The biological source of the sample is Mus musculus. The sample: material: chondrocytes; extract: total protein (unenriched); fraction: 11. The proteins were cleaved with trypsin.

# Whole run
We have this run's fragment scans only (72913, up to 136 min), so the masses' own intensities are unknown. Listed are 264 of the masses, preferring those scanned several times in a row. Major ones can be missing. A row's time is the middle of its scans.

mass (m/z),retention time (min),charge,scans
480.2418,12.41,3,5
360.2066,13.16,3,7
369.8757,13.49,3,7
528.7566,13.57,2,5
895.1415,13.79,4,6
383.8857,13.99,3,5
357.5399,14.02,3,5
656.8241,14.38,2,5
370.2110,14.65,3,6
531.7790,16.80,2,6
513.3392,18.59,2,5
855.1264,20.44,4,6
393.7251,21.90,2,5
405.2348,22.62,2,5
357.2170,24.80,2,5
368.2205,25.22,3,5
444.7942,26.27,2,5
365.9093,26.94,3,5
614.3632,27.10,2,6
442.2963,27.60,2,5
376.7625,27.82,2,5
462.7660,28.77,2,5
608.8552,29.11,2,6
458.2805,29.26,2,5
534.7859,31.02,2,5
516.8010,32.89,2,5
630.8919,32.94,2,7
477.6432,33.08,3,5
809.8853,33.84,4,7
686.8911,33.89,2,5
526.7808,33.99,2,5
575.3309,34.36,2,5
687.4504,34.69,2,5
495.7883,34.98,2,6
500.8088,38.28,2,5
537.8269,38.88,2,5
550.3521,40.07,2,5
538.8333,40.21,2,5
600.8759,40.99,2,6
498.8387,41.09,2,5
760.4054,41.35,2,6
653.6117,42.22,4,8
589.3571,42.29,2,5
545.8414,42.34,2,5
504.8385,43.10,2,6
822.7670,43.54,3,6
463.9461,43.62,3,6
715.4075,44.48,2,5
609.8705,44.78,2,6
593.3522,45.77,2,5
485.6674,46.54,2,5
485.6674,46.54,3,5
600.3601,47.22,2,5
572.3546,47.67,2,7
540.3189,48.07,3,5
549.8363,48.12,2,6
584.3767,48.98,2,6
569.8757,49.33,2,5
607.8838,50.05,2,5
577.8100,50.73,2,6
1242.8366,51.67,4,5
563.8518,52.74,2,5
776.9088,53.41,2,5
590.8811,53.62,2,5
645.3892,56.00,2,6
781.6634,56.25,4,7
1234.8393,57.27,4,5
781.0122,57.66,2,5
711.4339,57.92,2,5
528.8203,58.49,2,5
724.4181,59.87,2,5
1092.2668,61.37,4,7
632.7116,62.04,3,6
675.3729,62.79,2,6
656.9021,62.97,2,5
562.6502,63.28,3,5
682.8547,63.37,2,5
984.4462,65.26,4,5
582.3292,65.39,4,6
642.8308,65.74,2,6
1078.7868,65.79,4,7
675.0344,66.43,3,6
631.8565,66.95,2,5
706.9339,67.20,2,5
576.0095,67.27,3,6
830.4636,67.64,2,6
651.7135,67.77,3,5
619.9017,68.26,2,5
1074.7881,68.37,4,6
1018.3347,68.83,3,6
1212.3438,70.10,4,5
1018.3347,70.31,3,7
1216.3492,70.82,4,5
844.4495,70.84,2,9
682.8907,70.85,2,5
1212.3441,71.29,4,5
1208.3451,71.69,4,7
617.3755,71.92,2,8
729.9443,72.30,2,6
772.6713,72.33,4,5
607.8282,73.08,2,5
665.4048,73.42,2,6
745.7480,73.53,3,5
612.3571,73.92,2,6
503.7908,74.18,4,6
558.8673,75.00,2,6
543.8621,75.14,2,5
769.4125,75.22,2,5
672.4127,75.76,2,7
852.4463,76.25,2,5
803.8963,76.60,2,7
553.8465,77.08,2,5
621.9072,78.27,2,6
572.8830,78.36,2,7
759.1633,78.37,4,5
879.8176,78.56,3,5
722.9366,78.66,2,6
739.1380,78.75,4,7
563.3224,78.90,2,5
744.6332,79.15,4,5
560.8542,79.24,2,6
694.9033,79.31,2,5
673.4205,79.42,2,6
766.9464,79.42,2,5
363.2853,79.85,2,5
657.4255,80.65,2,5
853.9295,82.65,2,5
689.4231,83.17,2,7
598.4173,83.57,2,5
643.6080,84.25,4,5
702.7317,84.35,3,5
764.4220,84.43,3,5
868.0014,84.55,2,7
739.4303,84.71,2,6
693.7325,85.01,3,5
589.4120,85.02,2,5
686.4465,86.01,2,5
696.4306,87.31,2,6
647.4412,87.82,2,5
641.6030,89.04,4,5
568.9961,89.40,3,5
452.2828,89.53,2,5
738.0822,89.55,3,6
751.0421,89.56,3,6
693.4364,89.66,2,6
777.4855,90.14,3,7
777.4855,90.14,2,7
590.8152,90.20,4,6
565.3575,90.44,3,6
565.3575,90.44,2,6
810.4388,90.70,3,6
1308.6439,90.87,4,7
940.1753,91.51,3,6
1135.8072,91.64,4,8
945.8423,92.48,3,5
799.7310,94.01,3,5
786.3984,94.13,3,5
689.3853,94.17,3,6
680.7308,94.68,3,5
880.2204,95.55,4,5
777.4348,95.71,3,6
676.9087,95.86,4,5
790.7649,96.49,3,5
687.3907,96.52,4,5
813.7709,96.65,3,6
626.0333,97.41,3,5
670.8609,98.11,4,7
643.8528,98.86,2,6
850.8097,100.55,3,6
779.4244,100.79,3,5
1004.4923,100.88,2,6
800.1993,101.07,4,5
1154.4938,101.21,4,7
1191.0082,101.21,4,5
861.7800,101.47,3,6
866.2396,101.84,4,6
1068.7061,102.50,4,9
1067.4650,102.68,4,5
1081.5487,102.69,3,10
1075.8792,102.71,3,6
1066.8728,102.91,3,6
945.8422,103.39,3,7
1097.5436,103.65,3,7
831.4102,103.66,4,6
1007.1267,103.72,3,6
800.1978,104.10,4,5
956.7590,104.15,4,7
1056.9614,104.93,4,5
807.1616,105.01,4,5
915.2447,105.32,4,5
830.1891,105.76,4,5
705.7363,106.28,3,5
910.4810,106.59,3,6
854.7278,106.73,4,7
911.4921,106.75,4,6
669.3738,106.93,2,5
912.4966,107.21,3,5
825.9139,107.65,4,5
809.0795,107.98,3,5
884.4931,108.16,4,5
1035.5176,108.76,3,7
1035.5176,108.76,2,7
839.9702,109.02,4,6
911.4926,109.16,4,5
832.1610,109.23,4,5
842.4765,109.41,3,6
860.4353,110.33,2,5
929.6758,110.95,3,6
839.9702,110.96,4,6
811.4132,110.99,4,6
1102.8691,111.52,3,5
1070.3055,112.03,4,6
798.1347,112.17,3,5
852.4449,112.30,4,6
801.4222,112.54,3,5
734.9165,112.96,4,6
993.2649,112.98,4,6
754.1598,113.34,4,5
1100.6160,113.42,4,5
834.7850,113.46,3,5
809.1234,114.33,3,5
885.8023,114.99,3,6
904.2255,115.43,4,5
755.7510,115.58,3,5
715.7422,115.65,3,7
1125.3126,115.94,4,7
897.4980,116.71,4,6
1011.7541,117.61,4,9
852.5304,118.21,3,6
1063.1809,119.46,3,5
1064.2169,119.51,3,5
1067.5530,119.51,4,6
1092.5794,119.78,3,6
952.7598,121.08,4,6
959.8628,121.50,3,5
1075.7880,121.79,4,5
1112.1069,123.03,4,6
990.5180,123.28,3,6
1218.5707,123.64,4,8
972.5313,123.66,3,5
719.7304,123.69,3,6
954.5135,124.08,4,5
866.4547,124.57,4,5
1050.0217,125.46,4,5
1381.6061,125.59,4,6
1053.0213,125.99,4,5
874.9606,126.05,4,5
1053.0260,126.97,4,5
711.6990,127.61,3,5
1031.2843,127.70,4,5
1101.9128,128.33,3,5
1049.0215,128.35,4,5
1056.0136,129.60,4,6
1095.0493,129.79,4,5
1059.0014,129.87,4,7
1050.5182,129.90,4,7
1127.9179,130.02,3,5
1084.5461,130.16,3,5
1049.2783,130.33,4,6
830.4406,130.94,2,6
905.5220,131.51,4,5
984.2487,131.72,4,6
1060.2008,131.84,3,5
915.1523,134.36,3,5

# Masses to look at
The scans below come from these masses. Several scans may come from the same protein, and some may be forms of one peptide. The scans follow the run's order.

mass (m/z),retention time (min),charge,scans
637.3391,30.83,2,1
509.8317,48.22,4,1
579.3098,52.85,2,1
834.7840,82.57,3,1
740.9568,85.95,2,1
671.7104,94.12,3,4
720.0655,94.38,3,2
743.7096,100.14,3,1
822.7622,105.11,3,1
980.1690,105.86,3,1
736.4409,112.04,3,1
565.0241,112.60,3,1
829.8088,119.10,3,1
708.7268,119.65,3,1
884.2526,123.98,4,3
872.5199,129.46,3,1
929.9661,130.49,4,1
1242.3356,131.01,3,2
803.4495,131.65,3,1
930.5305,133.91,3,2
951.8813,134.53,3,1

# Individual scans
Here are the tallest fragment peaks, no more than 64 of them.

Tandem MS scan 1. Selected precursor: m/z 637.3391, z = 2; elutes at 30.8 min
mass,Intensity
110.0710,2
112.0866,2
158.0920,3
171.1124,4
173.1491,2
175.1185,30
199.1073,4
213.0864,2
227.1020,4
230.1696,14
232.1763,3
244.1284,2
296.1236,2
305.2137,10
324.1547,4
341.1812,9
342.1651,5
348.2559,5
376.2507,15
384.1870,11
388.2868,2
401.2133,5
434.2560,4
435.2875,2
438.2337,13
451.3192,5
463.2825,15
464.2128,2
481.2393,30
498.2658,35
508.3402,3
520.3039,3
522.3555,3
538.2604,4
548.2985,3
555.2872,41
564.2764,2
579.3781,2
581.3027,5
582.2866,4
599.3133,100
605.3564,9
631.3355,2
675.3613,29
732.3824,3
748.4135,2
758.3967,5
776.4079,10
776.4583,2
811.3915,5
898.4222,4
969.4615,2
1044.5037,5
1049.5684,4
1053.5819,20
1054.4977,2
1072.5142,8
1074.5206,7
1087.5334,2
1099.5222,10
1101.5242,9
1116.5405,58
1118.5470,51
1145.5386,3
Ranked matches:
* (+304.21)-ASPDTPPER, 99%
From: Stalled ribosome sensor GCN1 (Gcn1, E9PVA8)
Peak assignments:
| m/z | ion |
|---|---|
| 175.1185 | y1+ |
| 401.2133 | y3+ |
| 498.2658 | y4+ |
| 599.3133 | y5+ |
| 811.3915 | y7+ |
| 898.4222 | y8+ |
| 376.2507 | b1+ |
| 463.2825 | b2+ |
| 675.3613 | b4+ |
| 776.4079 | b5+ |
| 158.0920 | y1-NH3+ |
| 384.1870 | y3-NH3+ |
| 481.2393 | y4-NH3+ |
| 581.3027 | y5-H2O+ |
| 582.2866 | y5-NH3+ |
| 758.3967 | b5-H2O+ |
| 348.2559 | a1+ |
| 435.2875 | a2+ |
| 748.4135 | a5+ |
| 171.1124 | internal TP-CO |
| 199.1073 | internal TP |
| 213.0864 | internal PD |
| 227.1020 | internal PE |
| 324.1547 | internal PPE |
| 112.0866 | Imm-R-NH3 |
| 305.2137 | whole tag |

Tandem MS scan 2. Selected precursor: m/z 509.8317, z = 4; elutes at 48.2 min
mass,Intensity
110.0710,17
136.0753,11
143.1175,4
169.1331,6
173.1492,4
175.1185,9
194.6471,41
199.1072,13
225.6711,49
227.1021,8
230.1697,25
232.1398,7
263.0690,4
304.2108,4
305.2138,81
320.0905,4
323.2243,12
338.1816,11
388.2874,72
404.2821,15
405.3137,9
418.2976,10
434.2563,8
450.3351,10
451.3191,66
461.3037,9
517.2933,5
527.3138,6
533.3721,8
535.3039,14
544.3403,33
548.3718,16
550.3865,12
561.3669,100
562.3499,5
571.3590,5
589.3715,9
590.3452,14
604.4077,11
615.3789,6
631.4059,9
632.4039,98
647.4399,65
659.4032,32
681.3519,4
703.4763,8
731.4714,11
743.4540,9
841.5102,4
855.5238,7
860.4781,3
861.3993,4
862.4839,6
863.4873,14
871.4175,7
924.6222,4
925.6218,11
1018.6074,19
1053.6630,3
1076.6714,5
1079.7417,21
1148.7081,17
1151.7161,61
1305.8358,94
Ranked matches:
* K(+304.21)QAVPEK(+304.21)PVK(+304.21), 55%
* (+304.21)-KQAVPEK(+304.21)PVK(+304.21), 40%
From: Activated RNA polymerase II transcriptional coactivator p15 (Sub1, P11031)
Peak assignments (best match):
| m/z | ion |
|---|---|
| 451.3191 | y1+ |
| 550.3865 | y2+ |
| 647.4399 | y3+ |
| 1079.7417 | y4+ |
| 1305.8358 | y6+ |
| 561.3669 | b2+ |
| 632.4039 | b3+ |
| 731.4714 | b4+ |
| 544.3403 | b2-NH3+ |
| 615.3789 | b3-NH3+ |
| 405.3137 | a1+ |
| 533.3721 | a2+ |
| 604.4077 | a3+ |
| 703.4763 | a4+ |
| 199.1072 | internal PE-CO |
| 227.1021 | internal PE |
| 562.3499 | internal EK(+304.21) |
| 659.4032 | internal PEK(+304.21) |
| 855.5238 | internal PEK(+304.21)PV |
| 305.2138 | whole tag |

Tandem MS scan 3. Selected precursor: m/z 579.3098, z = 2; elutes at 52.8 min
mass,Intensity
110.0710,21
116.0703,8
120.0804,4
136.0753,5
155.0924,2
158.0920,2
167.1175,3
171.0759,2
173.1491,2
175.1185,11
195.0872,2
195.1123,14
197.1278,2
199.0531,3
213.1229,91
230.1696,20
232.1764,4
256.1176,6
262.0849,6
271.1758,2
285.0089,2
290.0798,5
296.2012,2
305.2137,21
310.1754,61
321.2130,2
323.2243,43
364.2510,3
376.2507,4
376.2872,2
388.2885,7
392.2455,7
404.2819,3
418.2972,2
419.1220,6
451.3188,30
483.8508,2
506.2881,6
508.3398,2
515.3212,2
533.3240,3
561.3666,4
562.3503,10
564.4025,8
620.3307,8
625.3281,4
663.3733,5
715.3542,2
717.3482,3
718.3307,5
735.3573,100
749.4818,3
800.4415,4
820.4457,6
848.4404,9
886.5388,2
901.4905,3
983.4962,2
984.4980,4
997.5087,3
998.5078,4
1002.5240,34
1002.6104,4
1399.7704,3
Ranked matches:
* (+304.21)-SNNDIPPP, 99%
From: Ataxin-10 (Atxn10, P28658)
Peak assignments:
| m/z | ion |
|---|---|
| 116.0703 | y1+ |
| 213.1229 | y2+ |
| 310.1754 | y3+ |
| 392.2455 | b1+ |
| 506.2881 | b2+ |
| 620.3307 | b3+ |
| 735.3573 | b4+ |
| 848.4404 | b5+ |
| 195.1123 | y2-H2O+ |
| 717.3482 | b4-H2O+ |
| 718.3307 | b4-NH3+ |
| 364.2510 | a1+ |
| 820.4457 | a5+ |
| 305.2137 | whole tag |

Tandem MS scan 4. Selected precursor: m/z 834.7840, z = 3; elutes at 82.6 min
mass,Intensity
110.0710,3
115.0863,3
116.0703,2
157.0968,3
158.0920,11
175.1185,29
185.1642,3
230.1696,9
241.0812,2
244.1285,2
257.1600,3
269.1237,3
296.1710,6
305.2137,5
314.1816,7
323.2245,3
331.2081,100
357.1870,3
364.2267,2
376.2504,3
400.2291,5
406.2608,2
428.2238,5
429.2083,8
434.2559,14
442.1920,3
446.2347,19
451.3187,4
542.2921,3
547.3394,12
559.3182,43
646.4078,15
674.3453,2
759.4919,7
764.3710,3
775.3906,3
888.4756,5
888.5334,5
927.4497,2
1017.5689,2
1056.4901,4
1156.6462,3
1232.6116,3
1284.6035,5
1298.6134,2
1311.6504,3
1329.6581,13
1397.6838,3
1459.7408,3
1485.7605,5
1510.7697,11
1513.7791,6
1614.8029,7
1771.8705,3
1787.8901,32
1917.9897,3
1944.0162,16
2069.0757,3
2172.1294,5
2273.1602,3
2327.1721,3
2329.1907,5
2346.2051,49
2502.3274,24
Ranked matches:
* (+304.21)-EIVIEERPSQELTDLN(+0.98)GVR, 99%
From: Methylthioribose-1-phosphate isomerase (Mri1, Q9CQT1)
Peak assignments:
| m/z | ion |
|---|---|
| 175.1185 | y1+ |
| 331.2081 | y3+ |
| 446.2347 | y4+ |
| 559.3182 | y5+ |
| 674.3453 | y6+ |
| 775.3906 | y7+ |
| 888.4756 | y8+ |
| 1232.6116 | y11+ |
| 1329.6581 | y12+ |
| 1485.7605 | y13+ |
| 1614.8029 | y14+ |
| 2069.0757 | y18+ |
| 434.2559 | b1+ |
| 547.3394 | b2+ |
| 646.4078 | b3+ |
| 759.4919 | b4+ |
| 888.5334 | b5+ |
| 1017.5689 | b6+ |
| 1944.0162 | b14+ |
| 2172.1294 | b16+ |
| 158.0920 | y1-NH3+ |
| 257.1600 | y2-NH3+ |
| 314.1816 | y3-NH3+ |
| 428.2238 | y4-H2O+ |
| 429.2083 | y4-NH3+ |
| 542.2921 | y5-NH3+ |
| 1311.6504 | y12-H2O+ |
| 1156.6462 | b7-NH3+ |
| 406.2608 | a1+ |
| 2502.3274 | p+ |
| 157.0968 | internal GV |
| 442.1920 | internal PSQE |
| 305.2137 | whole tag |

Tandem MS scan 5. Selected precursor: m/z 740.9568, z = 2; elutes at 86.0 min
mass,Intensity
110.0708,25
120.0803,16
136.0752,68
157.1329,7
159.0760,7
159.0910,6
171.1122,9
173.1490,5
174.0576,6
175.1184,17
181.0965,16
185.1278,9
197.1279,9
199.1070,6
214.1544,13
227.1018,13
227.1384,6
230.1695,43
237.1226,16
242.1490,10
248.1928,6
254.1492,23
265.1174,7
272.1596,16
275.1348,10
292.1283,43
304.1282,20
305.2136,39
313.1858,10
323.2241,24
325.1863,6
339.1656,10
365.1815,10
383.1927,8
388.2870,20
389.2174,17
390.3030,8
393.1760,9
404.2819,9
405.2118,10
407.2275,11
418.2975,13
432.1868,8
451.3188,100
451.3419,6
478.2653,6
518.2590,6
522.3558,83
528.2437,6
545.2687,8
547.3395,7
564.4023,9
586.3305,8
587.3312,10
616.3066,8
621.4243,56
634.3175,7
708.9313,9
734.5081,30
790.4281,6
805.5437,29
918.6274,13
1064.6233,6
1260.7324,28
Ranked matches:
* IGTYQLAIVAK(+304.21), 99%
From: Methylthioribose-1-phosphate isomerase (Mri1, Q9CQT1)
Peak assignments:
| m/z | ion |
|---|---|
| 451.3188 | y1+ |
| 522.3558 | y2+ |
| 621.4243 | y3+ |
| 734.5081 | y4+ |
| 805.5437 | y5+ |
| 918.6274 | y6+ |
| 171.1122 | b2+ |
| 272.1596 | b3+ |
| 254.1492 | b3-H2O+ |
| 545.2687 | b5-H2O+ |
| 157.1329 | internal LA-CO |
| 159.0760 | internal GT |
| 185.1278 | internal LA |
| 214.1544 | internal QL-CO |
| 237.1226 | internal TY-CO |
| 242.1490 | internal QL |
| 265.1174 | internal TY |
| 292.1283 | internal YQ |
| 313.1858 | internal QLA |
| 393.1760 | internal TYQ |
| 405.2118 | internal YQL |
| 136.0752 | Imm-Y |
| 305.2136 | whole tag |

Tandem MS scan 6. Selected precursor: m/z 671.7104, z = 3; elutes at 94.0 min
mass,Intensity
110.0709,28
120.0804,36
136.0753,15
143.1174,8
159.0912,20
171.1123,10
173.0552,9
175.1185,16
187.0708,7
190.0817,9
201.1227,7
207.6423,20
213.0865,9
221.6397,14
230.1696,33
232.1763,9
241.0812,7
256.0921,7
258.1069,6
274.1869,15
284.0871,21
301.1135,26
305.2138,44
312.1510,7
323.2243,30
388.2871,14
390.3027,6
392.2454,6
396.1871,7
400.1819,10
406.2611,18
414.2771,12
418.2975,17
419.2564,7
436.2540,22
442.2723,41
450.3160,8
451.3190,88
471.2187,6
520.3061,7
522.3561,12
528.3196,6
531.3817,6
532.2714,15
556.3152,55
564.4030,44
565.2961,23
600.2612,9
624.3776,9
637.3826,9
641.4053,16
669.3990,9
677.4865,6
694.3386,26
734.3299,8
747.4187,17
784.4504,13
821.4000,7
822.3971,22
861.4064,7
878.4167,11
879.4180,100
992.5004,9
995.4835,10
Ranked matches:
* (+304.21)-MEEQGLADASLLK(+304.21), 99%
From: Ataxin-10 (Atxn10, P28658)
Peak assignments:
| m/z | ion |
|---|---|
| 451.3190 | y1+ |
| 564.4030 | y2+ |
| 677.4865 | y3+ |
| 436.2540 | b1+ |
| 565.2961 | b2+ |
| 694.3386 | b3+ |
| 822.3971 | b4+ |
| 879.4180 | b5+ |
| 992.5004 | b6+ |
| 861.4064 | b5-H2O+ |
| 258.1069 | internal ADA |
| 305.2138 | whole tag |

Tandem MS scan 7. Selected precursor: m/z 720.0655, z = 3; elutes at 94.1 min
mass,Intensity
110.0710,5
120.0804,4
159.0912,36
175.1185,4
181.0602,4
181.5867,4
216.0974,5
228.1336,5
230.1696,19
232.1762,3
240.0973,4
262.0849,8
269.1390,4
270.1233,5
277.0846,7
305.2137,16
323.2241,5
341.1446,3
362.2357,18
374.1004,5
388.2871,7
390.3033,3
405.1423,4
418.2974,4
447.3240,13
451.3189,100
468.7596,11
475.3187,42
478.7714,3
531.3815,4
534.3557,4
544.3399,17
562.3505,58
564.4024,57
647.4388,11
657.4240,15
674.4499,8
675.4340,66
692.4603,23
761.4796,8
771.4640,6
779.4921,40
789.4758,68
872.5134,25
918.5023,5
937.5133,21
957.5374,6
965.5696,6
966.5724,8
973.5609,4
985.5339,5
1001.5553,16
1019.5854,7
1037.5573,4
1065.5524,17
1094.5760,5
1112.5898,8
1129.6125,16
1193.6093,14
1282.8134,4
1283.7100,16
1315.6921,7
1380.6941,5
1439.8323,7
Ranked matches:
* (+304.21)-GISLNM(+15.99)EQWSQLK(+304.21), 99%
From: Activated RNA polymerase II transcriptional coactivator p15 (Sub1, P11031)
Peak assignments:
| m/z | ion |
|---|---|
| 451.3189 | y1+ |
| 564.4024 | y2+ |
| 692.4603 | y3+ |
| 779.4921 | y4+ |
| 965.5696 | y5+ |
| 362.2357 | b1+ |
| 475.3187 | b2+ |
| 562.3505 | b3+ |
| 675.4340 | b4+ |
| 789.4758 | b5+ |
| 1065.5524 | b7+ |
| 1193.6093 | b8+ |
| 674.4499 | y3-H2O+ |
| 761.4796 | y4-H2O+ |
| 544.3399 | b3-H2O+ |
| 657.4240 | b4-H2O+ |
| 771.4640 | b5-H2O+ |
| 872.5134 | b6-CH4SO+ |
| 918.5023 | b6-H2O+ |
| 1001.5553 | b7-CH4SO+ |
| 1129.6125 | b8-CH4SO+ |
| 1315.6921 | b9-CH4SO+ |
| 447.3240 | a2+ |
| 534.3557 | a3+ |
| 647.4388 | a4+ |
| 1037.5573 | a7+ |
| 216.0974 | internal SQ |
| 228.1336 | internal LN |
| 262.0849 | internal NM(+15.99) |
| 277.0846 | internal M(+15.99)E |
| 405.1423 | internal M(+15.99)EQ |
| 159.0912 | Imm-W |
| 305.2137 | whole tag |

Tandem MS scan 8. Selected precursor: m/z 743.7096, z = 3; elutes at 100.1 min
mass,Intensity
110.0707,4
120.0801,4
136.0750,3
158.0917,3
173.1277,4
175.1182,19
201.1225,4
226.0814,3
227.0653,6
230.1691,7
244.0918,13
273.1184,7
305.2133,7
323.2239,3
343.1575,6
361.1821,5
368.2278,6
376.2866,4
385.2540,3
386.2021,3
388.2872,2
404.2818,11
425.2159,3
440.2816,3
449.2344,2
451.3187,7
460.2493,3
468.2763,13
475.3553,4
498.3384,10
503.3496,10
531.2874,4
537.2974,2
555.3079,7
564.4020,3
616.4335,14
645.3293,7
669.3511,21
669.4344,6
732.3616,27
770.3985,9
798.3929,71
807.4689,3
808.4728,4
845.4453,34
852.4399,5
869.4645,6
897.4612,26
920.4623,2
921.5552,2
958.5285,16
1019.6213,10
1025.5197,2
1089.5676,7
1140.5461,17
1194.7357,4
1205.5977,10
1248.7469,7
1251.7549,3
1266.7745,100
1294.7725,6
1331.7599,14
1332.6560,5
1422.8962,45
Ranked matches:
* (+304.21)-YSNEVQDMILSNAVADR, 99%
From: Stalled ribosome sensor GCN1 (Gcn1, E9PVA8)
Peak assignments:
| m/z | ion |
|---|---|
| 175.1182 | y1+ |
| 361.1821 | y3+ |
| 460.2493 | y4+ |
| 531.2874 | y5+ |
| 645.3293 | y6+ |
| 732.3616 | y7+ |
| 845.4453 | y8+ |
| 958.5285 | y9+ |
| 1089.5676 | y10+ |
| 1332.6560 | y12+ |
| 468.2763 | b1+ |
| 555.3079 | b2+ |
| 669.3511 | b3+ |
| 798.3929 | b4+ |
| 897.4612 | b5+ |
| 1025.5197 | b6+ |
| 1140.5461 | b7+ |
| 158.0917 | y1-NH3+ |
| 273.1184 | y2-NH3+ |
| 537.2974 | b2-H2O+ |
| 440.2816 | a1+ |
| 770.3985 | a4+ |
| 869.4645 | a5+ |
| 173.1277 | internal LS-CO |
| 201.1225 | internal LS |
| 226.0814 | internal NE-H2O |
| 244.0918 | internal NE |
| 343.1575 | internal NEV |
| 386.2021 | internal LSNA |
| 136.0750 | Imm-Y |
| 305.2133 | whole tag |

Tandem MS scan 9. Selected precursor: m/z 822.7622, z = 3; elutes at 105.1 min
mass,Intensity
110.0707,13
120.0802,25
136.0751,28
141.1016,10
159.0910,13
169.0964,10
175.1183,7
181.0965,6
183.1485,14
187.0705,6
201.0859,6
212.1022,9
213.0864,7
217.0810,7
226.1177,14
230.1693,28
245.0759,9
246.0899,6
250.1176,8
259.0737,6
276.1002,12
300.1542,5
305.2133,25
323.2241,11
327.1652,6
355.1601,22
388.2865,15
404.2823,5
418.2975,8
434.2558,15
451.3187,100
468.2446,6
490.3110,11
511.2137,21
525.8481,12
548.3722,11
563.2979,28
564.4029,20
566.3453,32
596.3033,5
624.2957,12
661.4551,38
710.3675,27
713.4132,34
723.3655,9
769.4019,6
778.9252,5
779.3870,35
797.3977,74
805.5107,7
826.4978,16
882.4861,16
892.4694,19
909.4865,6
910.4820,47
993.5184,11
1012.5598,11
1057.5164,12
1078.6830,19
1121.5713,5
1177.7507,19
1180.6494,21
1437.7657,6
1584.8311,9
Ranked matches:
* (+304.21)-EEFSIM(+15.99)QTPAGELFDK(+304.21), 99%
From: Stalled ribosome sensor GCN1 (Gcn1, E9PVA8)
Peak assignments:
| m/z | ion |
|---|---|
| 451.3187 | y1+ |
| 566.3453 | y2+ |
| 713.4132 | y3+ |
| 826.4978 | y4+ |
| 1012.5598 | y6+ |
| 1180.6494 | y8+ |
| 434.2558 | b1+ |
| 563.2979 | b2+ |
| 710.3675 | b3+ |
| 797.3977 | b4+ |
| 910.4820 | b5+ |
| 1057.5164 | b6+ |
| 779.3870 | b4-H2O+ |
| 892.4694 | b5-H2O+ |
| 993.5184 | b6-CH4SO+ |
| 1121.5713 | b7-CH4SO+ |
| 769.4019 | a4+ |
| 882.4861 | a5+ |
| 141.1016 | internal PA-CO |
| 169.0964 | internal PA |
| 187.0705 | internal GE |
| 226.1177 | internal PAG |
| 276.1002 | internal M(+15.99)Q |
| 300.1542 | internal GEL |
| 327.1652 | internal QTP |
| 355.1601 | internal PAGE |
| 468.2446 | internal PAGEL |
| 120.0802 | Imm-F |
| 305.2133 | whole tag |

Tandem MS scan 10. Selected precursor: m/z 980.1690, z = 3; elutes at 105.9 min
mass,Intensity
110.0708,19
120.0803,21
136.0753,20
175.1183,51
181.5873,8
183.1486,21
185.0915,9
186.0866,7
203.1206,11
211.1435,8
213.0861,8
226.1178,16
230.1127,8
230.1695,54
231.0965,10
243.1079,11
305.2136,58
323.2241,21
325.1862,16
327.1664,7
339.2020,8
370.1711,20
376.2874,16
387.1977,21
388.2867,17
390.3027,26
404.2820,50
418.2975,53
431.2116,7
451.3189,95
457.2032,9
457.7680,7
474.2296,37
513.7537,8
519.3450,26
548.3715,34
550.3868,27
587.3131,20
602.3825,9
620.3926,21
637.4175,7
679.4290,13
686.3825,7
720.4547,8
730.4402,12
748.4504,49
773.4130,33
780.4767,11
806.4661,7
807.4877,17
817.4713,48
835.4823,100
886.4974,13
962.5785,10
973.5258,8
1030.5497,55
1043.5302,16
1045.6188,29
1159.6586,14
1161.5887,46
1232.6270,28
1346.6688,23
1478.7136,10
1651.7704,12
Ranked matches:
* (+304.21)-ITTQSPLNQSSMNAMGSLSVLSPDR, 99%
From: Stalled ribosome sensor GCN1 (Gcn1, E9PVA8)
Peak assignments:
| m/z | ion |
|---|---|
| 175.1183 | y1+ |
| 387.1977 | y3+ |
| 474.2296 | y4+ |
| 587.3131 | y5+ |
| 686.3825 | y6+ |
| 773.4130 | y7+ |
| 886.4974 | y8+ |
| 973.5258 | y9+ |
| 1030.5497 | y10+ |
| 1161.5887 | y11+ |
| 1232.6270 | y12+ |
| 1346.6688 | y13+ |
| 1651.7704 | y16+ |
| 418.2975 | b1+ |
| 519.3450 | b2+ |
| 620.3926 | b3+ |
| 748.4504 | b4+ |
| 835.4823 | b5+ |
| 1045.6188 | b7+ |
| 1159.6586 | b8+ |
| 370.1711 | y3-NH3+ |
| 457.2032 | y4-NH3+ |
| 602.3825 | b3-H2O+ |
| 730.4402 | b4-H2O+ |
| 817.4713 | b5-H2O+ |
| 390.3027 | a1+ |
| 720.4547 | a4+ |
| 807.4877 | a5+ |
| 183.1486 | internal PL-CO |
| 185.0915 | internal SP |
| 186.0866 | internal NA |
| 211.1435 | internal PL |
| 213.0861 | internal PD |
| 230.1127 | internal TQ |
| 243.1079 | internal NQ |
| 325.1862 | internal PLN |
| 305.2136 | whole tag |

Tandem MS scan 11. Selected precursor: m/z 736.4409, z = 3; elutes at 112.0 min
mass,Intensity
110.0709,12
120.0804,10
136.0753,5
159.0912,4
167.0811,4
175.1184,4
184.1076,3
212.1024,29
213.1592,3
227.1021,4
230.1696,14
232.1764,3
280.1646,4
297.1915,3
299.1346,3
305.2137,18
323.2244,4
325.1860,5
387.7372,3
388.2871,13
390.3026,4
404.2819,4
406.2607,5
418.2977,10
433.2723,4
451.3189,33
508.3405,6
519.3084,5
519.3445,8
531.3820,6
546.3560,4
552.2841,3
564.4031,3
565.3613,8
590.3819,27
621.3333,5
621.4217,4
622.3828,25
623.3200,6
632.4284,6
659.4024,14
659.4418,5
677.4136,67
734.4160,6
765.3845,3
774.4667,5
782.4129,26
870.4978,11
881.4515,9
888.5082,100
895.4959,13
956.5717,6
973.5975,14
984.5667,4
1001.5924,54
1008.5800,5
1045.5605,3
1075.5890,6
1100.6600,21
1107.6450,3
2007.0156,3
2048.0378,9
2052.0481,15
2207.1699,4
Ranked matches:
* (+304.21)-TLASPNIVVILC(+57.02)GNK(+304.21), 99%
From: Ras-related protein Rab-4B (Rab4b, Q91ZR1)
Peak assignments:
| m/z | ion |
|---|---|
| 451.3189 | y1+ |
| 565.3613 | y2+ |
| 622.3828 | y3+ |
| 782.4129 | y4+ |
| 895.4959 | y5+ |
| 1008.5800 | y6+ |
| 1107.6450 | y7+ |
| 406.2607 | b1+ |
| 519.3445 | b2+ |
| 590.3819 | b3+ |
| 677.4136 | b4+ |
| 774.4667 | b5+ |
| 888.5082 | b6+ |
| 1001.5924 | b7+ |
| 1100.6600 | b8+ |
| 765.3845 | y4-NH3+ |
| 659.4024 | b4-H2O+ |
| 870.4978 | b6-H2O+ |
| 984.5667 | b7-NH3+ |
| 973.5975 | a7+ |
| 184.1076 | internal PN-CO |
| 212.1024 | internal PN |
| 213.1592 | internal IV |
| 299.1346 | internal SPN |
| 325.1860 | internal PNI |
| 305.2137 | whole tag |

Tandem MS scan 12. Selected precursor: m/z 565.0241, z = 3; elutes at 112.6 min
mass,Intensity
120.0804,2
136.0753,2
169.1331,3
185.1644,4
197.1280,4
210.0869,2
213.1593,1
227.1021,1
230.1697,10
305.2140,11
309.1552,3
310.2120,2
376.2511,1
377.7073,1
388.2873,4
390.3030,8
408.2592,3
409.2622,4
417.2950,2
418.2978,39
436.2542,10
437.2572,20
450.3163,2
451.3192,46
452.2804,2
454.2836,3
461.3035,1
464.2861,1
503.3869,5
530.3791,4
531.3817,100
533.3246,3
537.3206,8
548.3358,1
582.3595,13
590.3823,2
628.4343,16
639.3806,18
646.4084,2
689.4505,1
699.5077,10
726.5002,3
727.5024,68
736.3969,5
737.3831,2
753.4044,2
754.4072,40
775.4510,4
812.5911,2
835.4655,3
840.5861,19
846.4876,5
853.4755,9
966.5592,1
Ranked matches:
* (+304.21)-LIPVLVN(+0.98)GMK(+304.21), 99%
From: Transportin-1 (Tnpo1, Q8BFY9)
Peak assignments:
| m/z | ion |
|---|---|
| 451.3192 | y1+ |
| 582.3595 | y2+ |
| 639.3806 | y3+ |
| 754.4072 | y4+ |
| 377.7073 | y4++ |
| 853.4755 | y5+ |
| 966.5592 | y6+ |
| 418.2978 | b1+ |
| 531.3817 | b2+ |
| 628.4343 | b3+ |
| 727.5024 | b4+ |
| 840.5861 | b5+ |
| 736.3969 | y4-H2O+ |
| 737.3831 | y4-NH3+ |
| 390.3030 | a1+ |
| 503.3869 | a2+ |
| 699.5077 | a4+ |
| 812.5911 | a5+ |
| 169.1331 | internal PV-CO |
| 185.1644 | internal VL-CO |
| 197.1280 | internal PV |
| 213.1593 | internal VL |
| 310.2120 | internal IPV |
| 305.2140 | whole tag |

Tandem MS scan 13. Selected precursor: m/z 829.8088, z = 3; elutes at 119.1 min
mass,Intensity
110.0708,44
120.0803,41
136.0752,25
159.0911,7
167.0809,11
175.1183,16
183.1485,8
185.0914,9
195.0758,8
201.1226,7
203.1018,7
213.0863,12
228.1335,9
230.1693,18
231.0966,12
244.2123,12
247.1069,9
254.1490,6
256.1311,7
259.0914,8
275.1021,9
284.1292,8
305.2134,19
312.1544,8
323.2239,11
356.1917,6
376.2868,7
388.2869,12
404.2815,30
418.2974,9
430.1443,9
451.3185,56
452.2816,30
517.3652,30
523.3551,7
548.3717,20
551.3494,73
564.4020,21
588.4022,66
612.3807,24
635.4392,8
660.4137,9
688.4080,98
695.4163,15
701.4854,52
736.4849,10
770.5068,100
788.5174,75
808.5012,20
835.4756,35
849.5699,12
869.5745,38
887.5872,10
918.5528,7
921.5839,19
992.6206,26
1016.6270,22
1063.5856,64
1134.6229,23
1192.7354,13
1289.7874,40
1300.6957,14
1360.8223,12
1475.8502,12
Ranked matches:
* (+304.21)-FVHFIDAPSLALIM(+15.99)PIVQR, 90%
From: Stalled ribosome sensor GCN1 (Gcn1, E9PVA8)
Peak assignments:
| m/z | ion |
|---|---|
| 175.1183 | y1+ |
| 612.3807 | y5+ |
| 452.2816 | b1+ |
| 551.3494 | b2+ |
| 688.4080 | b3+ |
| 835.4756 | b4+ |
| 1063.5856 | b6+ |
| 1134.6229 | b7+ |
| 695.4163 | y6-CH4SO+ |
| 808.5012 | y7-CH4SO+ |
| 921.5839 | y8-CH4SO+ |
| 992.6206 | y9-CH4SO+ |
| 1192.7354 | y11-CH4SO+ |
| 1289.7874 | y12-CH4SO+ |
| 1360.8223 | y13-CH4SO+ |
| 1475.8502 | y14-CH4SO+ |
| 1300.6957 | b9-H2O+ |
| 523.3551 | a2+ |
| 660.4137 | a3+ |
| 110.0708 | Imm-H |
| 120.0803 | Imm-F |
| 305.2134 | whole tag |

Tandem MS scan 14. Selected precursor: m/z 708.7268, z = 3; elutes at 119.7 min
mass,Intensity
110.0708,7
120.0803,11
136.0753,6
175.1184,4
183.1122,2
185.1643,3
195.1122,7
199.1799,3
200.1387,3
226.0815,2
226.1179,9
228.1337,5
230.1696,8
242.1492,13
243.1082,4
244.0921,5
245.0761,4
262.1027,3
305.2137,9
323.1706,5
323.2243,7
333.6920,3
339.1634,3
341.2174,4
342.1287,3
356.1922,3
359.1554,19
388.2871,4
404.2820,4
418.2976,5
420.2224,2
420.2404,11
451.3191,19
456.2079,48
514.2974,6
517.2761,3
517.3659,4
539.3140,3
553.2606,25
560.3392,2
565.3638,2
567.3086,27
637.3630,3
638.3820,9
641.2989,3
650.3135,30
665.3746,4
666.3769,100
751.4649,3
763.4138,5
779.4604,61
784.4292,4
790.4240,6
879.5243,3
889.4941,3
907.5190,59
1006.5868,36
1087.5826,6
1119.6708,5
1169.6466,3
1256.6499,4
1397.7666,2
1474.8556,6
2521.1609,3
Ranked matches:
* (+304.21)-DFVIQVIINQPPPPQD, 99%
From: Ubiquitin domain-containing protein 1 (Ubtd1, Q91WB7)
Peak assignments:
| m/z | ion |
|---|---|
| 262.1027 | y2+ |
| 359.1554 | y3+ |
| 456.2079 | y4+ |
| 553.2606 | y5+ |
| 650.3135 | y6+ |
| 420.2404 | b1+ |
| 567.3086 | b2+ |
| 666.3769 | b3+ |
| 779.4604 | b4+ |
| 907.5190 | b5+ |
| 1006.5868 | b6+ |
| 1119.6708 | b7+ |
| 1474.8556 | b10+ |
| 244.0921 | y2-H2O+ |
| 245.0761 | y2-NH3+ |
| 342.1287 | y3-NH3+ |
| 539.3140 | a2+ |
| 638.3820 | a3+ |
| 751.4649 | a4+ |
| 879.5243 | a5+ |
| 195.1122 | internal PP |
| 200.1387 | internal QV-CO |
| 226.1179 | internal QP |
| 228.1337 | internal QV |
| 242.1492 | internal IQ |
| 243.1082 | internal NQ |
| 323.1706 | internal QPP |
| 341.2174 | internal VIQ |
| 356.1922 | internal INQ |
| 420.2224 | internal QPPP |
| 517.2761 | internal PPPPQ |
| 120.0803 | Imm-F |
| 305.2137 | whole tag |

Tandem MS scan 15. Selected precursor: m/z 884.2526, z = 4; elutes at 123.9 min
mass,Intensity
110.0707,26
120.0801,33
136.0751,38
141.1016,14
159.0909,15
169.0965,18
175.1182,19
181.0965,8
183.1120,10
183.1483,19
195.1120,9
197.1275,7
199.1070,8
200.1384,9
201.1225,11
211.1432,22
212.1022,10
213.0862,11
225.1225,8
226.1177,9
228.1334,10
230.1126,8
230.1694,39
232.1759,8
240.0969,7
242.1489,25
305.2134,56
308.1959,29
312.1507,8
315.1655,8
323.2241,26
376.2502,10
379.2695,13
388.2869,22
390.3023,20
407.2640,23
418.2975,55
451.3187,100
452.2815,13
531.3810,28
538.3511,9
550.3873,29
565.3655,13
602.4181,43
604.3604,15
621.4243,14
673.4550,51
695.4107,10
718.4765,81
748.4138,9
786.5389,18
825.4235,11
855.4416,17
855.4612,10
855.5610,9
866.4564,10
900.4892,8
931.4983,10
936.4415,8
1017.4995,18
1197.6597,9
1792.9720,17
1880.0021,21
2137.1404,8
Ranked matches:
* (+304.21)-LIAALSTPSQQVQESVASC(+57.02)LPPLVPAVK(+304.21) + a sodium ion in place of a proton (+21.982 Da) (site open), 40%
* other, 60%
From: Stalled ribosome sensor GCN1 (Gcn1, E9PVA8), if the peptide is right
Peak assignments:
| m/z | ion |
|---|---|
| 451.3187 | y1+ |
| 550.3873 | y2+ |
| 621.4243 | y3+ |
| 718.4765 | y4+ |
| 418.2975 | b1+ |
| 531.3810 | b2+ |
| 602.4181 | b3+ |
| 673.4550 | b4+ |
| 786.5389 | b5+ |
| 1792.9720 | b14+ |
| 1880.0021 | b15+ |
| 2137.1404 | b18+ |
| 855.5610 | b6-H2O+ |
| 390.3023 | a1+ |
| 308.1959 | internal LPP |
| 407.2640 | internal PPLV |
| 305.2134 | whole tag |

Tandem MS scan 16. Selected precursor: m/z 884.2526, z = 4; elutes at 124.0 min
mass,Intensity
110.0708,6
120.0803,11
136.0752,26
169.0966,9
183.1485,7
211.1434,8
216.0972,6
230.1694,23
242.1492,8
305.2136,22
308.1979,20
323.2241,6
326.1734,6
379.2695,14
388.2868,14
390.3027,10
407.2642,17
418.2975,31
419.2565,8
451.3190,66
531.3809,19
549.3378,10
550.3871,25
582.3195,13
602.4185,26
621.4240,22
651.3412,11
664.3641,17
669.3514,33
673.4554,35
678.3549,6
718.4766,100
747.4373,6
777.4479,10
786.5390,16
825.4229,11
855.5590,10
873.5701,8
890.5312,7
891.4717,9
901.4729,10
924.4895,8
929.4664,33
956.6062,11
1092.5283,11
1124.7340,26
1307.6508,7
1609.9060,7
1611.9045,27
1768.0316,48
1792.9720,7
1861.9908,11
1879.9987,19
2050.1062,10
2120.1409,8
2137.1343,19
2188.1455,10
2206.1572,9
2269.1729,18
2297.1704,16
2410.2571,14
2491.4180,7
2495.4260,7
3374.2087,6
Ranked matches:
* (+304.21)-LIAALSTPSQQVQESVASC(+57.02)LPPLVPAVK(+304.21) with a sodium ion in place of a proton (+21.982 Da); the site is not settled, 90%
From: Stalled ribosome sensor GCN1 (Gcn1, E9PVA8)
Peak assignments:
| m/z | ion |
|---|---|
| 451.3190 | y1+ |
| 550.3871 | y2+ |
| 621.4240 | y3+ |
| 718.4766 | y4+ |
| 1124.7340 | y8+ |
| 418.2975 | b1+ |
| 531.3809 | b2+ |
| 602.4185 | b3+ |
| 673.4554 | b4+ |
| 786.5390 | b5+ |
| 873.5701 | b6+ |
| 1792.9720 | b14+ |
| 1879.9987 | b15+ |
| 2050.1062 | b17+ |
| 2137.1343 | b18+ |
| 2297.1704 | b19+ |
| 2410.2571 | b20+ |
| 855.5590 | b6-H2O+ |
| 956.6062 | b7-H2O+ |
| 1861.9908 | b15-H2O+ |
| 390.3027 | a1+ |
| 2269.1729 | a19+ |
| 169.0966 | internal PA |
| 183.1485 | internal LP-CO |
| 211.1434 | internal LP |
| 216.0972 | internal SQ |
| 308.1979 | internal LPP |
| 407.2642 | internal PPLV |
| 305.2136 | whole tag |

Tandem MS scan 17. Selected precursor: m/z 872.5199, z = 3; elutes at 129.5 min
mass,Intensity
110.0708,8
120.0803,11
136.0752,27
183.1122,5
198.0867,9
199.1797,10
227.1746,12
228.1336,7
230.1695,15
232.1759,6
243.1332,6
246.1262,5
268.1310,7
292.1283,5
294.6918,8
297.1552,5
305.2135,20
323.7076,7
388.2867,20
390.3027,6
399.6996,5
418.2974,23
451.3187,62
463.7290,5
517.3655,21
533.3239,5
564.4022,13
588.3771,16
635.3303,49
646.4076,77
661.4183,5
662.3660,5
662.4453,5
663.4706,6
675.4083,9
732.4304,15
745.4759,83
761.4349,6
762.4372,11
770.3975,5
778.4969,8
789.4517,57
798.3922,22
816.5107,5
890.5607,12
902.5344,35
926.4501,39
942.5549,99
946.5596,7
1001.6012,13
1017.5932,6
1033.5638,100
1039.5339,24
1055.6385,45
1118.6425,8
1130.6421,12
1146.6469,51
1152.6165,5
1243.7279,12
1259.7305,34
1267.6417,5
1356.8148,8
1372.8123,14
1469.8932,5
Ranked matches:
* (+304.21)-LVEVQC(+57.02)LLLLEVLGGSHK(+304.21), 99%
From: Stalled ribosome sensor GCN1 (Gcn1, E9PVA8)
Peak assignments:
| m/z | ion |
|---|---|
| 451.3187 | y1+ |
| 588.3771 | y2+ |
| 294.6918 | y2++ |
| 675.4083 | y3+ |
| 732.4304 | y4+ |
| 789.4517 | y5+ |
| 902.5344 | y6+ |
| 1001.6012 | y7+ |
| 1130.6421 | y8+ |
| 1243.7279 | y9+ |
| 1356.8148 | y10+ |
| 1469.8932 | y11+ |
| 418.2974 | b1+ |
| 517.3655 | b2+ |
| 646.4076 | b3+ |
| 745.4759 | b4+ |
| 1033.5638 | b6+ |
| 1146.6469 | b7+ |
| 1259.7305 | b8+ |
| 1372.8123 | b9+ |
| 390.3027 | a1+ |
| 199.1797 | internal LL-CO |
| 227.1746 | internal LL |
| 228.1336 | internal VQ |
| 243.1332 | internal LE |
| 110.0708 | Imm-H |
| 305.2135 | whole tag |

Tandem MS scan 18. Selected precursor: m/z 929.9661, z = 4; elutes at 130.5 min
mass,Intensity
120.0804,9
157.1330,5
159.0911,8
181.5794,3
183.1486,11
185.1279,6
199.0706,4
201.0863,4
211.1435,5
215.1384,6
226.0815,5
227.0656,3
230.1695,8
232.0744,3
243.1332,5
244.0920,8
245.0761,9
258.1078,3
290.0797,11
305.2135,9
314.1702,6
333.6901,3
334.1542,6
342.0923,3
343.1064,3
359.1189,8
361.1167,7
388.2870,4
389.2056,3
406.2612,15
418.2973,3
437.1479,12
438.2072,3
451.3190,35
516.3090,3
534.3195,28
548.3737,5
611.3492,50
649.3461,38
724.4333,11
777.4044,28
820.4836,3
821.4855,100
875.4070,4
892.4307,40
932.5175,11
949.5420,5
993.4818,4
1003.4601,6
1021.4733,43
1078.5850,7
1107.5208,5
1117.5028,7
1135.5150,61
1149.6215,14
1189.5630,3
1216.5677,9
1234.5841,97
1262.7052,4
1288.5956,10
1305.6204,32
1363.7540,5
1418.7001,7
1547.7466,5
Ranked matches:
* (+304.21)-TQDQDENVALEAC(+57.02)EFWLTLAEQPIC(+57.02)K(+304.21), 99%
From: Transportin-1 (Tnpo1, Q8BFY9)
Peak assignments:
| m/z | ion |
|---|---|
| 451.3190 | y1+ |
| 611.3492 | y2+ |
| 724.4333 | y3+ |
| 821.4855 | y4+ |
| 949.5420 | y5+ |
| 1078.5850 | y6+ |
| 1149.6215 | y7+ |
| 1262.7052 | y8+ |
| 1363.7540 | y9+ |
| 406.2612 | b1+ |
| 534.3195 | b2+ |
| 649.3461 | b3+ |
| 777.4044 | b4+ |
| 892.4307 | b5+ |
| 1021.4733 | b6+ |
| 1135.5150 | b7+ |
| 1234.5841 | b8+ |
| 1305.6204 | b9+ |
| 1418.7001 | b10+ |
| 1547.7466 | b11+ |
| 932.5175 | y5-NH3+ |
| 516.3090 | b2-H2O+ |
| 875.4070 | b5-NH3+ |
| 1003.4601 | b6-H2O+ |
| 1117.5028 | b7-H2O+ |
| 1216.5677 | b8-H2O+ |
| 1288.5956 | b9-NH3+ |
| 993.4818 | a6+ |
| 1107.5208 | a7+ |
| 157.1330 | internal AL-CO |
| 183.1486 | internal PI-CO |
| 185.1279 | internal AL |
| 201.0863 | internal EA |
| 211.1435 | internal PI |
| 215.1384 | internal LT |
| 227.0656 | internal DE-H2O |
| 232.0744 | internal AC(+57.02) |
| 243.1332 | internal LE |
| 244.0920 | internal QD |
| 245.0761 | internal DE |
| 258.1078 | internal EQ |
| 290.0797 | internal C(+57.02)E |
| 314.1702 | internal ALE |
| 334.1542 | internal FW |
| 343.1064 | internal EAC(+57.02)-H2O |
| 359.1189 | internal DQD |
| 361.1167 | internal EAC(+57.02) |
| 437.1479 | internal C(+57.02)EF |
| 120.0804 | Imm-F |
| 159.0911 | Imm-W |
| 305.2135 | whole tag |

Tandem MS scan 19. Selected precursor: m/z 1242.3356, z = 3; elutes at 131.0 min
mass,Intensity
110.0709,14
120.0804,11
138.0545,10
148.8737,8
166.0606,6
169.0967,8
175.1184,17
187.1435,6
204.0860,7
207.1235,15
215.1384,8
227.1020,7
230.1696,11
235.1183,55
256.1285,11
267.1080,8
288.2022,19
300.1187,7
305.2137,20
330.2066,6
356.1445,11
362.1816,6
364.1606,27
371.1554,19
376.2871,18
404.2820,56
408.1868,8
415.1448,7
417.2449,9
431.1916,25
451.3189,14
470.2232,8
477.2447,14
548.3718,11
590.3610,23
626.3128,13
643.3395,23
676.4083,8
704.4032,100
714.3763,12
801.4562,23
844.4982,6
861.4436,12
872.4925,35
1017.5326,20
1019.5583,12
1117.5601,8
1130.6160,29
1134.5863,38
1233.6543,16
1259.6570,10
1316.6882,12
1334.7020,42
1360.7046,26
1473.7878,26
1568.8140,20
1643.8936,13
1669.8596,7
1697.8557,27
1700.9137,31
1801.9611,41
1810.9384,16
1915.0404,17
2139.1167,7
Ranked matches:
* (+304.21)-VWNPAFDVTPHELITGGIITELGVFAPEELR, 99%
From: Methylthioribose-1-phosphate isomerase (Mri1, Q9CQT1)
Peak assignments:
| m/z | ion |
|---|---|
| 175.1184 | y1+ |
| 288.2022 | y2+ |
| 417.2449 | y3+ |
| 643.3395 | y5+ |
| 714.3763 | y6+ |
| 861.4436 | y7+ |
| 1017.5326 | y9+ |
| 1130.6160 | y10+ |
| 1259.6570 | y11+ |
| 1360.7046 | y12+ |
| 1473.7878 | y13+ |
| 1643.8936 | y15+ |
| 1700.9137 | y16+ |
| 1801.9611 | y17+ |
| 1915.0404 | y18+ |
| 404.2820 | b1+ |
| 590.3610 | b2+ |
| 704.4032 | b3+ |
| 801.4562 | b4+ |
| 872.4925 | b5+ |
| 1019.5583 | b6+ |
| 1134.5863 | b7+ |
| 1233.6543 | b8+ |
| 1334.7020 | b9+ |
| 1568.8140 | b11+ |
| 1697.8557 | b12+ |
| 1810.9384 | b13+ |
| 2139.1167 | b17+ |
| 626.3128 | y5-NH3+ |
| 1117.5601 | b7-NH3+ |
| 1316.6882 | b9-H2O+ |
| 376.2871 | a1+ |
| 676.4083 | a3+ |
| 844.4982 | a5+ |
| 1669.8596 | a12+ |
| 169.0967 | internal PA |
| 187.1435 | internal IT-CO |
| 207.1235 | internal PH-CO |
| 215.1384 | internal IT |
| 227.1020 | internal PE |
| 235.1183 | internal PH |
| 267.1080 | internal HE |
| 356.1445 | internal PEE |
| 364.1606 | internal PHE |
| 431.1916 | internal PAFD |
| 477.2447 | internal PHEL |
| 110.0709 | Imm-H |
| 120.0804 | Imm-F |
| 305.2137 | whole tag |

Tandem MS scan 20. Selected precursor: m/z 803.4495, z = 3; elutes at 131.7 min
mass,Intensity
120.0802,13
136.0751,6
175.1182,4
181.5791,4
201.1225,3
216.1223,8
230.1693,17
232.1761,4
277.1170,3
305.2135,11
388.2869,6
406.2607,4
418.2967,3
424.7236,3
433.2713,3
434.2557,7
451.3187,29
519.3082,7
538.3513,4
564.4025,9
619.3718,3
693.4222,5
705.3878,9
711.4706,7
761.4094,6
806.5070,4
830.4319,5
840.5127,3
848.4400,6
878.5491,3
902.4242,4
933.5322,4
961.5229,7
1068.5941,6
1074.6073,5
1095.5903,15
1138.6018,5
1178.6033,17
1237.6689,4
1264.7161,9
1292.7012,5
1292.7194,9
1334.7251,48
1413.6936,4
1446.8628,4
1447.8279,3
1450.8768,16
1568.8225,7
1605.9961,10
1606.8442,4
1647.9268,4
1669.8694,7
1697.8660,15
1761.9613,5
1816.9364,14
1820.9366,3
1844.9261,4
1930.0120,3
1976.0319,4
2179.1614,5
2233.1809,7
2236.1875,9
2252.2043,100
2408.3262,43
Ranked matches:
* (+304.21)-ENVNSLLPVFEEFLK(+304.21), carrying a sodium ion in place of a proton (+21.982 Da) at an undetermined site, 90%
From: Stalled ribosome sensor GCN1 (Gcn1, E9PVA8)
Peak assignments:
| m/z | ion |
|---|---|
| 451.3187 | y1+ |
| 564.4025 | y2+ |
| 711.4706 | y3+ |
| 840.5127 | y4+ |
| 1138.6018 | y6+ |
| 1237.6689 | y7+ |
| 1334.7251 | y8+ |
| 1647.9268 | y11+ |
| 1761.9613 | y12+ |
| 434.2557 | b1+ |
| 761.4094 | b4+ |
| 848.4400 | b5+ |
| 961.5229 | b6+ |
| 1074.6073 | b7+ |
| 1568.8225 | b11+ |
| 1697.8660 | b12+ |
| 1844.9261 | b13+ |
| 830.4319 | b5-H2O+ |
| 406.2607 | a1+ |
| 619.3718 | a3+ |
| 933.5322 | a6+ |
| 1669.8694 | a12+ |
| 1816.9364 | a13+ |
| 2408.3262 | p+ |
| 120.0802 | Imm-F |
| 305.2135 | whole tag |

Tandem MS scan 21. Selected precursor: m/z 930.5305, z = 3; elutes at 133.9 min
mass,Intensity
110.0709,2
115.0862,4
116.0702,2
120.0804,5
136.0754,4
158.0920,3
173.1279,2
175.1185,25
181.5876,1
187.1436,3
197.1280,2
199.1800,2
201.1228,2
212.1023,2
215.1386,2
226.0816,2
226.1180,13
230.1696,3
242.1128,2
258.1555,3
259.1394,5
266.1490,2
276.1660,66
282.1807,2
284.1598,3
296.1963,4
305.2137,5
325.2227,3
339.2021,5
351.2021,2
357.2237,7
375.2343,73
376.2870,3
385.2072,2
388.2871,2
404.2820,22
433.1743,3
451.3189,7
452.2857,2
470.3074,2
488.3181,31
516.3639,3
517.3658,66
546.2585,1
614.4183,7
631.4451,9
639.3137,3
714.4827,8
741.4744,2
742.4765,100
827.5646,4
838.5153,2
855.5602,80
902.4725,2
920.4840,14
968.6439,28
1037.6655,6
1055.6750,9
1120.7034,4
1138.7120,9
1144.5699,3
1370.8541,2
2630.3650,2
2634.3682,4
Ranked matches:
* (+304.21)-VLPQLISTITASVQNPALC(+47.98)LVTR, 90%
From: Stalled ribosome sensor GCN1 (Gcn1, E9PVA8)
Peak assignments:
| m/z | ion |
|---|---|
| 175.1185 | y1+ |
| 276.1660 | y2+ |
| 375.2343 | y3+ |
| 488.3181 | y4+ |
| 639.3137 | y5+ |
| 920.4840 | y8+ |
| 404.2820 | b1+ |
| 517.3658 | b2+ |
| 614.4183 | b3+ |
| 742.4765 | b4+ |
| 855.5602 | b5+ |
| 968.6439 | b6+ |
| 1055.6750 | b7+ |
| 1370.8541 | b10+ |
| 158.0920 | y1-NH3+ |
| 258.1555 | y2-H2O+ |
| 259.1394 | y2-NH3+ |
| 357.2237 | y3-H2O+ |
| 470.3074 | y4-H2O+ |
| 902.4725 | y8-H2O+ |
| 1144.5699 | y10-H2O+ |
| 1037.6655 | b7-H2O+ |
| 1138.7120 | b8-H2O+ |
| 376.2870 | a1+ |
| 714.4827 | a4+ |
| 827.5646 | a5+ |
| 173.1279 | internal IS-CO |
| 187.1436 | internal TI-CO |
| 197.1280 | internal TI-H2O |
| 201.1228 | internal IS |
| 212.1023 | internal NP |
| 215.1386 | internal TI |
| 226.1180 | internal PQ |
| 282.1807 | internal PAL |
| 339.2021 | internal LPQ |
| 433.1743 | internal PALC(+47.98) |
| 452.2857 | internal LPQL |
| 546.2585 | internal PALC(+47.98)L |
| 305.2137 | whole tag |

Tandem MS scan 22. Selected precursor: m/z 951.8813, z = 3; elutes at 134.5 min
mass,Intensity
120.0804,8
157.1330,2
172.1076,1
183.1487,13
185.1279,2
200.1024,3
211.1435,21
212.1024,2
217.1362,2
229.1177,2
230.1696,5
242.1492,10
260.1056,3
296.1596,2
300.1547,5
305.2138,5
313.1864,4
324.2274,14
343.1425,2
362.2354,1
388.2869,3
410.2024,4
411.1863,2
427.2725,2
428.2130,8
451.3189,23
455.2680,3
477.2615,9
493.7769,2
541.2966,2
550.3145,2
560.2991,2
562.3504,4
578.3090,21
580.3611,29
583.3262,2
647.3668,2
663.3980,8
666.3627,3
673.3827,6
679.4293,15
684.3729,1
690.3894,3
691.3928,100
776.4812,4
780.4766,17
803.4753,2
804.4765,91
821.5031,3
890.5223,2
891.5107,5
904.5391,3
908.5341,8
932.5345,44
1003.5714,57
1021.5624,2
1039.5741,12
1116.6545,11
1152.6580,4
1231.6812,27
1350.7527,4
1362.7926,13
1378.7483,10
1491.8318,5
Ranked matches:
* (+304.21)-GDTLLQALDFLPLLMQTVEK(+304.21), 99%
From: Stalled ribosome sensor GCN1 (Gcn1, E9PVA8)
Peak assignments:
| m/z | ion |
|---|---|
| 451.3189 | y1+ |
| 580.3611 | y2+ |
| 679.4293 | y3+ |
| 780.4766 | y4+ |
| 908.5341 | y5+ |
| 1039.5741 | y6+ |
| 1152.6580 | y7+ |
| 1362.7926 | y9+ |
| 362.2354 | b1+ |
| 477.2615 | b2+ |
| 578.3090 | b3+ |
| 691.3928 | b4+ |
| 804.4765 | b5+ |
| 932.5345 | b6+ |
| 1003.5714 | b7+ |
| 1116.6545 | b8+ |
| 1231.6812 | b9+ |
| 1378.7483 | b10+ |
| 1491.8318 | b11+ |
| 562.3504 | y2-H2O+ |
| 890.5223 | y5-H2O+ |
| 891.5107 | y5-NH3+ |
| 1021.5624 | y6-H2O+ |
| 560.2991 | b3-H2O+ |
| 673.3827 | b4-H2O+ |
| 550.3145 | a3+ |
| 663.3980 | a4+ |
| 776.4812 | a5+ |
| 904.5391 | a6+ |
| 1350.7527 | a10+ |
| 157.1330 | internal AL-CO |
| 172.1076 | internal QA-CO |
| 183.1487 | internal LP-CO |
| 185.1279 | internal AL |
| 200.1024 | internal QA |
| 211.1435 | internal LP |
| 229.1177 | internal LD |
| 242.1492 | internal LQ |
| 260.1056 | internal MQ |
| 300.1547 | internal ALD |
| 313.1864 | internal LQA |
| 324.2274 | internal LPL |
| 428.2130 | internal QALD |
| 455.2680 | internal PLLM |
| 583.3262 | internal PLLMQ |
| 684.3729 | internal PLLMQT |
| 120.0804 | Imm-F |
| 305.2138 | whole tag |

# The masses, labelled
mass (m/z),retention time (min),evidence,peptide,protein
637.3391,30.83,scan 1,(+304.21)-ASPDTPPER,Gcn1
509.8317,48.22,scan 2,K(+304.21)QAVPEK(+304.21)PVK(+304.21) (site uncertain),Sub1
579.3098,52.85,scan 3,(+304.21)-SNNDIPPP,Atxn10
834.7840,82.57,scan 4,(+304.21)-EIVIEERPSQELTDLN(+0.98)GVR,Mri1
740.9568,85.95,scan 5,IGTYQLAIVAK(+304.21),Mri1
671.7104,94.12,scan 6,(+304.21)-MEEQGLADASLLK(+304.21),Atxn10
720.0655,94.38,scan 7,(+304.21)-GISLNM(+15.99)EQWSQLK(+304.21),Sub1
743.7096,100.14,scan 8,(+304.21)-YSNEVQDMILSNAVADR,Gcn1
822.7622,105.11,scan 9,(+304.21)-EEFSIM(+15.99)QTPAGELFDK(+304.21),Gcn1
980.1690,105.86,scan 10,(+304.21)-ITTQSPLNQSSMNAMGSLSVLSPDR,Gcn1
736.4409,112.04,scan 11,(+304.21)-TLASPNIVVILC(+57.02)GNK(+304.21),Rab4b
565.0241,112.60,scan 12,(+304.21)-LIPVLVN(+0.98)GMK(+304.21),Tnpo1
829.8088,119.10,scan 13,(+304.21)-FVHFIDAPSLALIM(+15.99)PIVQR,Gcn1
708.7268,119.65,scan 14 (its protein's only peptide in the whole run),(+304.21)-DFVIQVIINQPPPPQD,Ubtd1 (rests on one peptide)
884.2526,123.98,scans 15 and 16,(+304.21)-LIAALSTPSQQVQESVASC(+57.02)LPPLVPAVK(+304.21) with a sodium ion in place of a proton (+21.982 Da); the site is not settled,Gcn1
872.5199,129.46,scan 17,(+304.21)-LVEVQC(+57.02)LLLLEVLGGSHK(+304.21),Gcn1
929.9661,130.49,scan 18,(+304.21)-TQDQDENVALEAC(+57.02)EFWLTLAEQPIC(+57.02)K(+304.21),Tnpo1
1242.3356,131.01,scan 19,(+304.21)-VWNPAFDVTPHELITGGIITELGVFAPEELR,Mri1
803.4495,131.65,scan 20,"(+304.21)-ENVNSLLPVFEEFLK(+304.21) and a sodium ion in place of a proton (+21.982 Da), position not fixed by the fragments",Gcn1
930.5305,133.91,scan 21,(+304.21)-VLPQLISTITASVQNPALC(+47.98)LVTR,Gcn1
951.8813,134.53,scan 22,(+304.21)-GDTLLQALDFLPLLMQTVEK(+304.21),Gcn1

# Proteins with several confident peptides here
- Scans 1, 8, 9, 10, 13, 16, 17, 20, 21 and 22: 10 peptides of Stalled ribosome sensor GCN1 (Gcn1, E9PVA8). These scans cover residues 142-159, 456-475, 713-776, 1018-1026, 1290-1304, 1344-1371, 1604-1622 and 2505-2521 of its 2671 residues. Scan 15 may belong here too.
- Scans 2 and 7: 2 peptides of Activated RNA polymerase II transcriptional coactivator p15 (Sub1, P11031). These scans cover residues 29-38 and 102-114 of its 127 residues.
- Scans 3 and 6: 2 peptides of Ataxin-10 (Atxn10, P28658). These scans cover residues 439-451 and 468-475 of its 475 residues.
- Scans 4, 5 and 19: 3 peptides of Methylthioribose-1-phosphate isomerase (Mri1, Q9CQT1). These scans cover residues 260-270, 294-312 and 320-350 of its 369 residues.
- Scans 12 and 18: 2 peptides of Transportin-1 (Tnpo1, Q8BFY9). These scans cover residues 273-298 and 308-317 of its 898 residues.